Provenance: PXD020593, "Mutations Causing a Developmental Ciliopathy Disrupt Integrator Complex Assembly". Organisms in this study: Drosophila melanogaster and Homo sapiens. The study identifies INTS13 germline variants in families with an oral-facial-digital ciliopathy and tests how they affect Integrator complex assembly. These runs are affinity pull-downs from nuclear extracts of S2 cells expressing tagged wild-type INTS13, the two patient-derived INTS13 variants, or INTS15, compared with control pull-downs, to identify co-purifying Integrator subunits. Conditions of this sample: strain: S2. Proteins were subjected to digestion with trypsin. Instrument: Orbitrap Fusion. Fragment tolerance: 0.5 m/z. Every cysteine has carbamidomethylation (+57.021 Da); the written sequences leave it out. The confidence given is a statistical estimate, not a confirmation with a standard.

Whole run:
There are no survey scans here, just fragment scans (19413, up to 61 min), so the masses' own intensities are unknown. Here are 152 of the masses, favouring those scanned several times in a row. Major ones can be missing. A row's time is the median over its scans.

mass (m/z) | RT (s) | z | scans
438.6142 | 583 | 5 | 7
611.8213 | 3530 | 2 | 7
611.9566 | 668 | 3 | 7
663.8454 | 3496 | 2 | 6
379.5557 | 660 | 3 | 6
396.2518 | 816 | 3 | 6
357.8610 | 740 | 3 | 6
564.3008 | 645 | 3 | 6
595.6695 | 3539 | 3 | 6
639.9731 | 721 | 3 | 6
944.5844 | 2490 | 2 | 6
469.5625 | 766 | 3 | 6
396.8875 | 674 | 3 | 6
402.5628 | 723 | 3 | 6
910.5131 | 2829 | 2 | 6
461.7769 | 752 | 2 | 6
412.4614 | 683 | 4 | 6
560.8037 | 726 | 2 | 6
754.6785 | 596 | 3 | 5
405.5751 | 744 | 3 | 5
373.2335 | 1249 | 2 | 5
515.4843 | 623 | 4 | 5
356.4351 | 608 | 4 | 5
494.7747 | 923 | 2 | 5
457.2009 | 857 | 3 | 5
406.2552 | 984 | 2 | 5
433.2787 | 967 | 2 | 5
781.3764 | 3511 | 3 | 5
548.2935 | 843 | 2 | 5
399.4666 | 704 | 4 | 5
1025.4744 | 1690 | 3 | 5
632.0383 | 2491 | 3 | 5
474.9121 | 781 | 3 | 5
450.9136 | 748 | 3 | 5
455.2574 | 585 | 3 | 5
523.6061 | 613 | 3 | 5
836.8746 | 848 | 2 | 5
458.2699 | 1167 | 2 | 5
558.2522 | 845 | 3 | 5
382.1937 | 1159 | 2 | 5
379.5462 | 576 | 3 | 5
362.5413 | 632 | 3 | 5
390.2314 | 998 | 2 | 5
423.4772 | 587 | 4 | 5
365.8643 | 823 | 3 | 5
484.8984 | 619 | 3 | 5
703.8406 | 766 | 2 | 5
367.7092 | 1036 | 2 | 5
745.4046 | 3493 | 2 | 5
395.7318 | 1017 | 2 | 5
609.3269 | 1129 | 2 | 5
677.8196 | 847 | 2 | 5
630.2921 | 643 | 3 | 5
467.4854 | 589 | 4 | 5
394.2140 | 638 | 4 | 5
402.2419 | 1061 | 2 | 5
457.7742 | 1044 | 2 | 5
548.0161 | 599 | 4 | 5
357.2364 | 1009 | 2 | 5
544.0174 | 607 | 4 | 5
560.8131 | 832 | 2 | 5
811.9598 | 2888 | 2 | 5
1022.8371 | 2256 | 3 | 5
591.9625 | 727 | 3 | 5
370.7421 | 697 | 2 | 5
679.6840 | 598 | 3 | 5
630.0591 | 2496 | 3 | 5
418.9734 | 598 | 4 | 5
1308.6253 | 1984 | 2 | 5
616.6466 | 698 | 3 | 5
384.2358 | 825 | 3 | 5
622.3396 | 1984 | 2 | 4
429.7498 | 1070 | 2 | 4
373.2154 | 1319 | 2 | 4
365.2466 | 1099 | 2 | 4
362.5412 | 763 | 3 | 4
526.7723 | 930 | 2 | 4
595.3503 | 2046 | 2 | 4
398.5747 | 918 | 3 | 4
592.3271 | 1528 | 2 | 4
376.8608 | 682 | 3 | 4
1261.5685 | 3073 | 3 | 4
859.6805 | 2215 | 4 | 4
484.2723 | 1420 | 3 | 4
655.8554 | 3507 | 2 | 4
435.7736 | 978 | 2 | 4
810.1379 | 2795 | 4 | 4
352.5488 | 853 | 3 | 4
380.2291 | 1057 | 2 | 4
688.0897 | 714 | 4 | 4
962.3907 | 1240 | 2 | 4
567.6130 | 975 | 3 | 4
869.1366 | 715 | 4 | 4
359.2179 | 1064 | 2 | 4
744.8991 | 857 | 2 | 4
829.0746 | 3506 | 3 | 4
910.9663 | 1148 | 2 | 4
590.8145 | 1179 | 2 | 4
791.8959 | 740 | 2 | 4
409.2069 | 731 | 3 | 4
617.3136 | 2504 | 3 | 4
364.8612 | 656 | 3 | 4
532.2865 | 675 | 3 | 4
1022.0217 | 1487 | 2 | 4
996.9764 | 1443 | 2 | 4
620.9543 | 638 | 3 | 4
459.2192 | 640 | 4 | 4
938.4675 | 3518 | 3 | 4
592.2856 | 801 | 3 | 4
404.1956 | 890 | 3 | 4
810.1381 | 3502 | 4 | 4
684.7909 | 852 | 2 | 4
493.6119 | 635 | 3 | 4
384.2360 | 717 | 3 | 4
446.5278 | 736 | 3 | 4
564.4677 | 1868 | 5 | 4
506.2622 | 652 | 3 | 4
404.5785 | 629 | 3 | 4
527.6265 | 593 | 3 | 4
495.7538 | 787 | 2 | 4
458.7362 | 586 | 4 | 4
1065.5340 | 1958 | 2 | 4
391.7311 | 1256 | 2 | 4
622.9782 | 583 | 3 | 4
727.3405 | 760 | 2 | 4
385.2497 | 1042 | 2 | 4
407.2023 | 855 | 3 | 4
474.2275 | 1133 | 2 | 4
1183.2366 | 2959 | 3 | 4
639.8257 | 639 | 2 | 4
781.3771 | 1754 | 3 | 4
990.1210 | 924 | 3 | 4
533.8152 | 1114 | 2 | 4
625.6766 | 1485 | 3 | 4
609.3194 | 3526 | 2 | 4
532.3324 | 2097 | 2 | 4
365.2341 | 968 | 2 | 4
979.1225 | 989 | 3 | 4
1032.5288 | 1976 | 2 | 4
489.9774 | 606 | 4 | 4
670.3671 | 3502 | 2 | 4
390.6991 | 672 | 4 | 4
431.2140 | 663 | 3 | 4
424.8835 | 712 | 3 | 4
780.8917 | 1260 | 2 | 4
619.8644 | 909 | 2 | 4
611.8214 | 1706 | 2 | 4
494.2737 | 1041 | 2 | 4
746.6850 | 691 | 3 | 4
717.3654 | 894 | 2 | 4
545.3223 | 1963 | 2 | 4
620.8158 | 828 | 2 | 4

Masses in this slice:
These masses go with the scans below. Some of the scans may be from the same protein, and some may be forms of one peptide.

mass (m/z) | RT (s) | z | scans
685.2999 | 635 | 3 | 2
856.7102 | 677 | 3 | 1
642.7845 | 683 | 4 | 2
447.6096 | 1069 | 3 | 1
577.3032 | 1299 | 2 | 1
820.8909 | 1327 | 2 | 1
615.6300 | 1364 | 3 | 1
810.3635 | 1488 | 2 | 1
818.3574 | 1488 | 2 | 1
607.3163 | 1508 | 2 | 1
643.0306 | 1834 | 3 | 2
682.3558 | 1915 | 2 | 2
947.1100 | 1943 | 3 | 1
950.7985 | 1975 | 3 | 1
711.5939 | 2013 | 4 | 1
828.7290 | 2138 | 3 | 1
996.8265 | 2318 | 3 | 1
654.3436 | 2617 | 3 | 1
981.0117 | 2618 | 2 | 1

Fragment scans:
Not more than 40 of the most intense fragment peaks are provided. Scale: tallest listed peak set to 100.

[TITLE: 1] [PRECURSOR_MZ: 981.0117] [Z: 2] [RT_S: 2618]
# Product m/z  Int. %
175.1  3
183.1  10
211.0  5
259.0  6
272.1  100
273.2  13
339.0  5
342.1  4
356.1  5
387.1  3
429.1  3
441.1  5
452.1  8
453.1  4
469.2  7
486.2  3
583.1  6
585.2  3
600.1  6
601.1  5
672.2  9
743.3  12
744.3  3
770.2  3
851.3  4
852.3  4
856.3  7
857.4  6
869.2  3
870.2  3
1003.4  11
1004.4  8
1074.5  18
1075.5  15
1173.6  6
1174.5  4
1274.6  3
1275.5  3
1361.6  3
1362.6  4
Sequences that fit:
1. SGNPIMSTVAFLASVVDPR, 99%
From: Brahma associated protein 155 kDa (mor, Q9VF03)
Annotated peaks: {"175.1": "y1", "259.0": "b3", "272.1": "y2", "339.0": "b4-NH3", "356.1": "b4", "387.1": "y3", "441.1": "a5", "452.1": "b5-NH3", "453.1": "b5-NH3 iso1", "486.2": "y4", "583.1": "b6-NH3", "585.2": "y5", "600.1": "b6", "672.2": "y6", "743.3": "y7", "744.3": "y7 iso1", "770.2": "b8-H2O", "856.3": "y8", "869.2": "b9-H2O", "1003.4": "y9", "1004.4": "y9 iso1", "1074.5": "y10", "1075.5": "y10 iso1", "1173.6": "y11", "1174.5": "y11 iso1", "1274.6": "y12", "1361.6": "y13"}

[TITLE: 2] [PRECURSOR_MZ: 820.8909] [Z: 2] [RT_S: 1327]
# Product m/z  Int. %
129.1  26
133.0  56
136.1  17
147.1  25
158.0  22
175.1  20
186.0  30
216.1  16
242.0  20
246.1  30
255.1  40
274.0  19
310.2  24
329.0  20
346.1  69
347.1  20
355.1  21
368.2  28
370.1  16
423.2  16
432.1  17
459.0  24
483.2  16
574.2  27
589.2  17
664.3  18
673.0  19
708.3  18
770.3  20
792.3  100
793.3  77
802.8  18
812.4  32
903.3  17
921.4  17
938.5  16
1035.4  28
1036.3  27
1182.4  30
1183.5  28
Sequences that fit:
1. NACLFNEPGSQIYK, 99%
From: FI03643p (polybromo-RA, B7FNJ0)
Annotated peaks: {"129.1": "y1-H2O", "136.1": "imm. Y", "147.1": "y1", "158.0": "a2", "186.0": "b2", "310.2": "y2", "329.0": "b3-NH3", "346.1": "b3", "423.2": "y3", "459.0": "b4", "589.2": "b5-NH3", "792.3": "y7", "903.3": "y8-H2O", "921.4": "y8", "1035.4": "y9", "1182.4": "y10"}

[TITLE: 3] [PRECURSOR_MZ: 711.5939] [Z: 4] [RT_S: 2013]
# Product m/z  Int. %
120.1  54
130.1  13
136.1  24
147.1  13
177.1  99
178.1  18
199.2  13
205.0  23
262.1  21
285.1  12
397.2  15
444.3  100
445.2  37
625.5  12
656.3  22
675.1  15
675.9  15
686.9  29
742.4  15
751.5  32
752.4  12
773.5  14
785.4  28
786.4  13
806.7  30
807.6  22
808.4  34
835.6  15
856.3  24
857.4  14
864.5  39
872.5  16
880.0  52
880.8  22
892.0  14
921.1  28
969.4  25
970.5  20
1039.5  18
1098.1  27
Sequences that fit:
1. EWTDQETLLLLEGLEMHKDDWNK, 90%
From: Brahma associated protein 155 kDa (mor, Q9VF03)
Annotated peaks: {"130.1": "y1-NH3", "147.1": "y1", "686.9": "y11²⁺", "742.4": "y12-H2O²⁺", "751.5": "y12²⁺", "808.4": "y13²⁺", "864.5": "y14²⁺", "872.5": "b7-H2O", "921.1": "y15²⁺"}

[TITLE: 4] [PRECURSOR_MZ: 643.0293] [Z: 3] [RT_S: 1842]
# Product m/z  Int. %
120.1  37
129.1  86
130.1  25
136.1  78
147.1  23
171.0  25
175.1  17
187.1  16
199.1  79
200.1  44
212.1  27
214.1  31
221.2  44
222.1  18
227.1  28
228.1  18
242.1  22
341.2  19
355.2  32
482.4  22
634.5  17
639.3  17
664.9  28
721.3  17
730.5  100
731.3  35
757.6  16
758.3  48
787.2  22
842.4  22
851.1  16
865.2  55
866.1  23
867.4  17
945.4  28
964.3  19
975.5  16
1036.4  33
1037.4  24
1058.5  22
Sequences that fit:
1. LIQIPNICPFKDDILK, 90%
From: Guanine nucleotide-binding protein-like 3 homolog (Ns1, Q8MT06)
Annotated peaks: {"120.1": "imm. F", "129.1": "y1-H2O", "147.1": "y1", "187.1": "y3²⁺", "199.1": "a2", "227.1": "b2", "242.1": "y2-H2O", "355.2": "b3", "721.3": "y12-H2O²⁺", "730.5": "y12²⁺", "787.2": "y13²⁺", "851.1": "y14²⁺", "975.5": "y8"}

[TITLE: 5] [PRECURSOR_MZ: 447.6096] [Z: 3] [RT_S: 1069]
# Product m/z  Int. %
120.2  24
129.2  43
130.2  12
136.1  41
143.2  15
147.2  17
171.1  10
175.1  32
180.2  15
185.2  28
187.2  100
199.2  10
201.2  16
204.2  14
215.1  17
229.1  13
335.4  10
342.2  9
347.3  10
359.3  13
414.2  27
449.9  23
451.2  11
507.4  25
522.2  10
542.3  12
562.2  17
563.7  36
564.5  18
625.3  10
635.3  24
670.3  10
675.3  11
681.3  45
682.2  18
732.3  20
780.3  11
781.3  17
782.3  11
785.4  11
Sequences that fit:
1. TLLDLDKKPLGK, 99%
From: Brahma associated protein 155 kDa (mor, Q9VF03)
Annotated peaks: {"129.2": "y1-H2O", "147.2": "y1", "187.2": "a2", "204.2": "y2", "215.1": "b2", "414.2": "y4", "449.9": "y8²⁺", "507.4": "y9²⁺", "542.3": "y5", "563.7": "y10²⁺", "670.3": "y6", "785.4": "y7"}

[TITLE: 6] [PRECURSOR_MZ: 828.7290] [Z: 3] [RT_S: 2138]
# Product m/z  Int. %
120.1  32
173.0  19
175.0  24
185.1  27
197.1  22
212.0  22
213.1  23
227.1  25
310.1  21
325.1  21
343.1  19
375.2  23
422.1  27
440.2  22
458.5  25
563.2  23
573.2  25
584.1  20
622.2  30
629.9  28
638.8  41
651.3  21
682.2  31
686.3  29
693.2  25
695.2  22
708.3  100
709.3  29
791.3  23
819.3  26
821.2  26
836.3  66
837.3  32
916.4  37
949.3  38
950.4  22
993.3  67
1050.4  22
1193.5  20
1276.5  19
Sequences that fit:
1. DGSPNIDFFQSPETLQGFESIR, 99%
From: Brahma associated protein 155 kDa (mor, Q9VF03)
Annotated peaks: {"120.1": "imm. F", "173.0": "b2", "175.0": "y1", "375.2": "y3", "584.1": "b6", "629.9": "y11-H2O²⁺", "638.8": "y11²⁺", "651.3": "y5", "682.2": "y12²⁺", "708.3": "y6", "709.3": "y6 iso1", "819.3": "y7-NH3", "836.3": "y7", "837.3": "y7 iso1", "949.3": "y8", "950.4": "y8 iso1", "993.3": "b9", "1050.4": "y9", "1276.5": "y11"}

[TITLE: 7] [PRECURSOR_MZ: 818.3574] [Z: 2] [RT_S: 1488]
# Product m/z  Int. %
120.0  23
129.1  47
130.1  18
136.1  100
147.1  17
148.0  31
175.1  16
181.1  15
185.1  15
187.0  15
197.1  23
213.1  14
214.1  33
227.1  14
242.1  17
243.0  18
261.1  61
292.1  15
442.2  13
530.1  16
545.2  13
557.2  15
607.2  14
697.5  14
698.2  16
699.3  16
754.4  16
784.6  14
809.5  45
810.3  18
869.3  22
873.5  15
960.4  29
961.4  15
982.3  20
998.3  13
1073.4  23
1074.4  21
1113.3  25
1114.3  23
Sequences that fit:
1. AEKYDFDEDYVIE, 99%
From: Guanine nucleotide-binding protein-like 3 homolog (Ns1, Q8MT06)
Annotated peaks: {"120.0": "imm. F", "136.1": "imm. Y", "148.0": "y1", "243.0": "y2-H2O", "261.1": "y2", "557.2": "b9²⁺", "607.2": "b5", "754.4": "b6", "809.5": "prec-H2O²⁺", "869.3": "b7", "998.3": "b8", "1113.3": "b9"}

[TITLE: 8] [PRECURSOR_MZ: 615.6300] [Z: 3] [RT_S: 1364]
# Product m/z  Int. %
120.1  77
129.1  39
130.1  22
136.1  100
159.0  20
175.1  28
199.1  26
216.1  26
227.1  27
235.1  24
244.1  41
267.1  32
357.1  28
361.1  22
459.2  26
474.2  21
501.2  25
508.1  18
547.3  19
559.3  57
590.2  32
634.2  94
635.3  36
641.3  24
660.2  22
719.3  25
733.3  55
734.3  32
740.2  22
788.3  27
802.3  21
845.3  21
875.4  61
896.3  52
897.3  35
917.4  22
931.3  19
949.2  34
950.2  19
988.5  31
Sequences that fit:
1. HPQAGVETEYVCLWR, 99%
From: FI03643p (polybromo-RA, B7FNJ0)
Annotated peaks: {"136.1": "imm. Y", "159.0": "imm. W", "175.1": "y1", "235.1": "b2", "361.1": "y2", "474.2": "y3", "590.2": "b6", "634.2": "y4", "635.3": "y4 iso1", "719.3": "b7", "733.3": "y5", "734.3": "y5 iso1", "845.3": "y14-H2O²⁺", "896.3": "y6", "897.3": "y6 iso1", "949.2": "b9", "950.2": "b9 iso1"}

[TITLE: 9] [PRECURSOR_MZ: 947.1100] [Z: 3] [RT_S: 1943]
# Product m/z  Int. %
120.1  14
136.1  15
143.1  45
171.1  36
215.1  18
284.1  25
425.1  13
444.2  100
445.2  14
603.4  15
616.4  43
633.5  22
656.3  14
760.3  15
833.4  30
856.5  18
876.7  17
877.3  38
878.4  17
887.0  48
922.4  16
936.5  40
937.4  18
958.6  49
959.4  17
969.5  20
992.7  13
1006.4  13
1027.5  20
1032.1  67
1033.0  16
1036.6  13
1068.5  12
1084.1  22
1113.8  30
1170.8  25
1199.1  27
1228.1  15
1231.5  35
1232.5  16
Sequences that fit:
1. GILTDNYFYSFGDDPKEEVMTLER, 99%
From: Cyclin-K (CycK, Q961D1)
Annotated peaks: {"120.1": "imm. F", "136.1": "imm. Y", "143.1": "a2", "171.1": "b2", "284.1": "b3", "616.4": "y10²⁺", "760.3": "b7-NH3 or y13²⁺", "833.4": "y14²⁺", "876.7": "y15²⁺", "877.3": "y7", "878.4": "y7 iso1", "958.6": "y16²⁺", "1006.4": "y8", "1032.1": "y17²⁺", "1113.8": "y18²⁺", "1170.8": "y19²⁺", "1228.1": "y20²⁺", "1231.5": "y10", "1232.5": "y10 iso1"}

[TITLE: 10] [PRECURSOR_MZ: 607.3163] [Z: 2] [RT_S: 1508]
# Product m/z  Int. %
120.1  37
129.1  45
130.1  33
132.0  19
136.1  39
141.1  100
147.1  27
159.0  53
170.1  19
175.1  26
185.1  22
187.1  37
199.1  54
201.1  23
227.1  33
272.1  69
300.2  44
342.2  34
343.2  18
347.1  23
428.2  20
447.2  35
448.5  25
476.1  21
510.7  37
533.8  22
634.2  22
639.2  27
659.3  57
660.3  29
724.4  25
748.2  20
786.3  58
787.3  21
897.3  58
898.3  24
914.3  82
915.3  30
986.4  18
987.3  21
Sequences that fit:
1. LWQFYETVK, 99%
From: FI03643p (polybromo-RA, B7FNJ0)
Annotated peaks: {"120.1": "imm. F", "129.1": "y1-H2O", "136.1": "imm. Y", "147.1": "y1", "159.0": "imm. W", "272.1": "a2", "300.2": "b2", "347.1": "y3", "428.2": "b3", "476.1": "y4", "639.2": "y5", "786.3": "y6", "787.3": "y6 iso1", "914.3": "y7", "915.3": "y7 iso1"}

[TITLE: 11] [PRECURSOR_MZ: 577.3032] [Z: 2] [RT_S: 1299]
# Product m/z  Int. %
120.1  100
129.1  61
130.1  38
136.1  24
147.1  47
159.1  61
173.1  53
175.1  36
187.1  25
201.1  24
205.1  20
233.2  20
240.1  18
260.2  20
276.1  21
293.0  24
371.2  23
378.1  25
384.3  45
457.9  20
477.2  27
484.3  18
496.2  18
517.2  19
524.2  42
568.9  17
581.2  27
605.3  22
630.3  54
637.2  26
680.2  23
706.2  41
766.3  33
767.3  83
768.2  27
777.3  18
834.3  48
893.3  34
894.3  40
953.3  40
Sequences that fit:
1. [Gln->pyro-Glu]-QQFHLEQLK, 99%
From: Brahma associated protein 155 kDa (mor, Q9VF03)
Annotated peaks: {"120.1": "imm. F", "129.1": "y1-H2O", "147.1": "y1", "240.1": "b2", "260.2": "y2", "371.2": "y3-NH3", "384.3": "y6²⁺", "457.9": "y7²⁺", "517.2": "y4", "524.2": "b4", "630.3": "y5", "637.2": "b5", "766.3": "b6", "767.3": "y6", "768.2": "y6 iso1", "894.3": "b7"}

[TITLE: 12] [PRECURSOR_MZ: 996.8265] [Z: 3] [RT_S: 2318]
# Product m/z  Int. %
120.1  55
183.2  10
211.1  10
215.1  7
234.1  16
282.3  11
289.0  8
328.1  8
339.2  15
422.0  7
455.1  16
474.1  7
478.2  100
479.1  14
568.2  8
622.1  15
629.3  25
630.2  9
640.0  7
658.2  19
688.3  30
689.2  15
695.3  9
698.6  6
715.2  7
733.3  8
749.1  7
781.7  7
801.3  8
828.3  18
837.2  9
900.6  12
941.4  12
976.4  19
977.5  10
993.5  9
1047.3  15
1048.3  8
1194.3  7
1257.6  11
Sequences that fit:
1. LPIEDPYLEDDGGFLGPLACQPIPFSK, 90%
From: Brahma associated protein 155 kDa (mor, Q9VF03)
Annotated peaks: {"120.1": "imm. F", "211.1": "b2", "234.1": "y2", "478.2": "y4", "479.1": "y4 iso1", "568.2": "b5", "629.3": "y11²⁺", "688.3": "y6", "689.2": "y6 iso1", "698.6": "b13-H2O²⁺", "828.3": "b7", "941.4": "b8", "976.4": "y8", "977.5": "y8 iso1", "1047.3": "y9", "1048.3": "y9 iso1", "1257.6": "y11"}

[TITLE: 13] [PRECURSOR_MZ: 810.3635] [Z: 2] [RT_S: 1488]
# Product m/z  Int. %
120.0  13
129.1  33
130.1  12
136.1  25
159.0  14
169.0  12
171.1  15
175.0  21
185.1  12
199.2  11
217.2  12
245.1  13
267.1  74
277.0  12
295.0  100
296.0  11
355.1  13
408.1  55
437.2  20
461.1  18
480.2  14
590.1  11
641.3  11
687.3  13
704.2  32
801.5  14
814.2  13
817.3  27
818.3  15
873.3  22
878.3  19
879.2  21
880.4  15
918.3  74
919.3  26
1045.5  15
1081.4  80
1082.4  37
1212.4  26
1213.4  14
Sequences that fit:
1. MYLMYTINENGDR, 99%
From: H/ACA ribonucleoprotein complex subunit 3 (Nop10, Q9V5P6)
Annotated peaks: {"136.1": "imm. Y", "175.0": "y1", "267.1": "a2", "277.0": "b2-H2O", "295.0": "b2", "408.1": "b3", "461.1": "y4", "590.1": "y5", "687.3": "y6-NH3", "704.2": "y6", "801.5": "prec-H2O²⁺", "817.3": "y7", "818.3": "y7 iso1", "918.3": "y8", "919.3": "y8 iso1", "1081.4": "y9", "1082.4": "y9 iso1", "1212.4": "y10", "1213.4": "y10 iso1"}

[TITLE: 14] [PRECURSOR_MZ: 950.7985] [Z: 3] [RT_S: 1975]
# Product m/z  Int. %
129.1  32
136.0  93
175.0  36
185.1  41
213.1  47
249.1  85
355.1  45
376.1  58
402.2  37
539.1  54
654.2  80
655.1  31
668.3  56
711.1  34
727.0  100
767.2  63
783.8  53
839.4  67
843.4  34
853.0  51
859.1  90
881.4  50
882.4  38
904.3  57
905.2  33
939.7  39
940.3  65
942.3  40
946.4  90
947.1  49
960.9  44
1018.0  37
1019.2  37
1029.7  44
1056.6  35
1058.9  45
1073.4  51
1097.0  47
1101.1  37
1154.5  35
Sequences that fit:
1. IYPDYYDIIQNPIDMNTIEHNIR, 90%
From: FI03643p (polybromo-RA, B7FNJ0)
Annotated peaks: {"136.0": "imm. Y", "175.0": "y1", "249.1": "a2", "402.2": "y3", "539.1": "y4", "668.3": "y5", "727.0": "y12²⁺", "783.8": "y13²⁺", "859.1": "y21³⁺", "904.3": "y15²⁺", "960.9": "y16²⁺"}

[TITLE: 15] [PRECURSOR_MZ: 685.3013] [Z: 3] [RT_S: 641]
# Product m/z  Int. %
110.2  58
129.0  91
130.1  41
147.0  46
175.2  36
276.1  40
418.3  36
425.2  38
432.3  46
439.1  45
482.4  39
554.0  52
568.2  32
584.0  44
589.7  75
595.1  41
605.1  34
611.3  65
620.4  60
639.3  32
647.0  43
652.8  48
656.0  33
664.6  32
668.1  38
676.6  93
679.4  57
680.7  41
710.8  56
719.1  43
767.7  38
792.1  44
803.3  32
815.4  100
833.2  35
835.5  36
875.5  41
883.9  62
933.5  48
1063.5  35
Sequences that fit:
1. STVHGIMHENDAQDQDEK, 99%
From: Guanine nucleotide-binding protein-like 3 homolog (Ns1, Q8MT06)
Annotated peaks: {"110.2": "imm. H", "129.0": "y1-H2O", "147.0": "y1", "276.1": "y2", "425.2": "b4", "432.3": "b8²⁺", "482.4": "b5", "554.0": "b10²⁺", "589.7": "y15³⁺", "595.1": "b6", "611.3": "b11²⁺", "647.0": "b12²⁺", "664.6": "y11²⁺", "679.4": "prec-H2O³⁺", "710.8": "b13²⁺", "815.4": "y14²⁺", "833.2": "y7", "883.9": "y15²⁺", "933.5": "y16²⁺"}

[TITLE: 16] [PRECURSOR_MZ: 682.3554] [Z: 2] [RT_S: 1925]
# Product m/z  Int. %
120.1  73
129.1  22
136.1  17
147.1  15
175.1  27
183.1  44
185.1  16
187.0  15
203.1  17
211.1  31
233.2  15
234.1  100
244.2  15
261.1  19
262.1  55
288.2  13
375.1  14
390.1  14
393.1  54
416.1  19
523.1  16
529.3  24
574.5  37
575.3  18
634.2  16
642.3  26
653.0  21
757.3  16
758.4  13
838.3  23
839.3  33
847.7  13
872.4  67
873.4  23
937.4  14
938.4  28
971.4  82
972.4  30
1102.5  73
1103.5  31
Sequences that fit:
1. NFMVDDILQIR, 99%
From: FI03643p (polybromo-RA, B7FNJ0)
Annotated peaks: {"120.1": "imm. F", "175.1": "y1", "234.1": "a2", "244.2": "b2-H2O", "262.1": "b2", "288.2": "y2", "375.1": "b3-H2O", "393.1": "b3", "416.1": "y3", "529.3": "y4", "642.3": "y5", "757.3": "y6", "872.4": "y7", "873.4": "y7 iso1", "971.4": "y8", "972.4": "y8 iso1", "1102.5": "y9", "1103.5": "y9 iso1"}

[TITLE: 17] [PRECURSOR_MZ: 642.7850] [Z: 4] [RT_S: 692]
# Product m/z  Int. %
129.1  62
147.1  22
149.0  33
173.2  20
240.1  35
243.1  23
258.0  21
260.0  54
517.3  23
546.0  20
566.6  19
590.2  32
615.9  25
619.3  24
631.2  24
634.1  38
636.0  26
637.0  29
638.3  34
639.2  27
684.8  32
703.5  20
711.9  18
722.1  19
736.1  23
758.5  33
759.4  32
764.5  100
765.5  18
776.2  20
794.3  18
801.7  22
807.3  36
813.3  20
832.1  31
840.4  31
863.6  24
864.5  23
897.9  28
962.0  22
Sequences that fit:
1. MQQEEQDQEQDKEKDEFNAAK, 99%
From: FI03643p (polybromo-RA, B7FNJ0)
Annotated peaks: {"129.1": "y1-H2O", "147.1": "y1", "243.1": "b2-NH3", "260.0": "b2", "517.3": "b4", "590.2": "y10²⁺", "684.8": "y17³⁺", "711.9": "y12²⁺", "776.2": "y13²⁺ or y7-H2O", "794.3": "y7", "813.3": "y20³⁺", "840.4": "y14²⁺", "897.9": "y15²⁺", "962.0": "y16²⁺"}

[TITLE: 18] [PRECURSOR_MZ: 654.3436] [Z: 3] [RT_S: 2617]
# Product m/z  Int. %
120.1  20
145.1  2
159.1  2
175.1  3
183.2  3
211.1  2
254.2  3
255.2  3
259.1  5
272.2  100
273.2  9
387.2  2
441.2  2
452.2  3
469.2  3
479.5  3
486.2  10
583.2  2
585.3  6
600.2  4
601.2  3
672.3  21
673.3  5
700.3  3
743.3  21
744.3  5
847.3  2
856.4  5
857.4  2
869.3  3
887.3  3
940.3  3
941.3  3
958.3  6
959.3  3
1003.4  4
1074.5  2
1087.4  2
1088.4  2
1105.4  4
The same neutral mass as scan 1, in a different charge state and at about the same time. Recurring here: scan 1's y3, y4, y5, y6, y7, y8, y9 and y10.
Sequences that fit:
1. SGNPIMSTVAFLASVVDPR, 99%
From: Brahma associated protein 155 kDa (mor, Q9VF03)
Annotated peaks: {"120.1": "imm. F", "145.1": "b2", "175.1": "y1", "254.2": "y2-H2O", "259.1": "b3", "272.2": "y2", "387.2": "y3", "452.2": "b5-NH3", "486.2": "y4", "583.2": "b6-NH3", "585.3": "y5", "600.2": "b6", "672.3": "y6", "673.3": "y6 iso1", "743.3": "y7", "744.3": "y7 iso1", "856.4": "y8", "857.4": "y8 iso1", "887.3": "b9", "958.3": "b10", "959.3": "b10 iso1", "1003.4": "y9", "1074.5": "y10", "1105.4": "b11"}

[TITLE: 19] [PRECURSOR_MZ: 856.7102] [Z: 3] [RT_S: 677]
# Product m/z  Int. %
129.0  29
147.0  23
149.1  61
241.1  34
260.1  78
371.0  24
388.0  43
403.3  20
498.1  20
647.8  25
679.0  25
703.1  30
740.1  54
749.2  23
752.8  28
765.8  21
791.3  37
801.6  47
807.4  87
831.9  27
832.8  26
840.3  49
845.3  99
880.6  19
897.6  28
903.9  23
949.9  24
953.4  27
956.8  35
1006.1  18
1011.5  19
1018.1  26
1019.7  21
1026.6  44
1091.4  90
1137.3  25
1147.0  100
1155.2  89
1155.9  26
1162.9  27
Same neutral mass as scan 17, at another charge and at about the same time. The peaks in common include that scan's b2, y1 and y14²⁺.
Sequences that fit:
1. MQQEEQDQEQDKEKDEFNAAK, 90%
From: FI03643p (polybromo-RA, B7FNJ0)
Annotated peaks: {"129.0": "y1-H2O", "147.0": "y1", "260.1": "b2", "388.0": "b3", "403.3": "y4", "647.8": "y11²⁺", "703.1": "y12-H2O²⁺", "831.9": "y14-NH3²⁺ or y14-H2O²⁺", "840.3": "y14²⁺", "1026.6": "y17²⁺", "1091.4": "y18²⁺", "1155.2": "y19²⁺"}

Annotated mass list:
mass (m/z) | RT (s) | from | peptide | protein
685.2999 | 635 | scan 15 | STVHGIMHENDAQDQDEK | Ns1
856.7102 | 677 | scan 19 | MQQEEQDQEQDKEKDEFNAAK | polybromo-RA
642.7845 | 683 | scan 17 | MQQEEQDQEQDKEKDEFNAAK | polybromo-RA
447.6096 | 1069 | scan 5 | TLLDLDKKPLGK | mor
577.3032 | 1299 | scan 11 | [Gln->pyro-Glu]-QQFHLEQLK | mor
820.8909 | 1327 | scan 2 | NACLFNEPGSQIYK | polybromo-RA
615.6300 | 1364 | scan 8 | HPQAGVETEYVCLWR | polybromo-RA
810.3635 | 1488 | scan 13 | MYLMYTINENGDR | Nop10
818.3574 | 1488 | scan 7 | AEKYDFDEDYVIE | Ns1
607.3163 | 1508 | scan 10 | LWQFYETVK | polybromo-RA
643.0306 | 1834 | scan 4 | LIQIPNICPFKDDILK | Ns1
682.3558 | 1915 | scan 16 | NFMVDDILQIR | polybromo-RA
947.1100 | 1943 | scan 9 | GILTDNYFYSFGDDPKEEVMTLER | CycK
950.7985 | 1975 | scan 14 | IYPDYYDIIQNPIDMNTIEHNIR | polybromo-RA
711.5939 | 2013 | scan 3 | EWTDQETLLLLEGLEMHKDDWNK | mor
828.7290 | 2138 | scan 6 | DGSPNIDFFQSPETLQGFESIR | mor
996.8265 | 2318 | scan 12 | LPIEDPYLEDDGGFLGPLACQPIPFSK | mor
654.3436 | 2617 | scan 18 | SGNPIMSTVAFLASVVDPR | mor
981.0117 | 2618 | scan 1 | SGNPIMSTVAFLASVVDPR | mor

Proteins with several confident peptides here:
- Scans 1, 3, 5, 6, 11, 12 and 18: 6 peptides of Brahma associated protein 155 kDa (mor, Q9VF03). These scans cover residues 9-30, 583-594, 654-676, 696-741 and 1020-1028 of its 1209 residues.
- Scans 2, 8, 10, 14, 16, 17 and 19: 6 peptides of FI03643p (polybromo-RA, B7FNJ0). These scans cover residues 294-307, 571-593, 671-679, 919-939, 1465-1479 and 1666-1676 of its 1680 residues.
- Scans 4, 7 and 15: 3 peptides of Guanine nucleotide-binding protein-like 3 homolog (Ns1, Q8MT06). These scans cover residues 50-65, 108-125 and 569-581 of its 581 residues.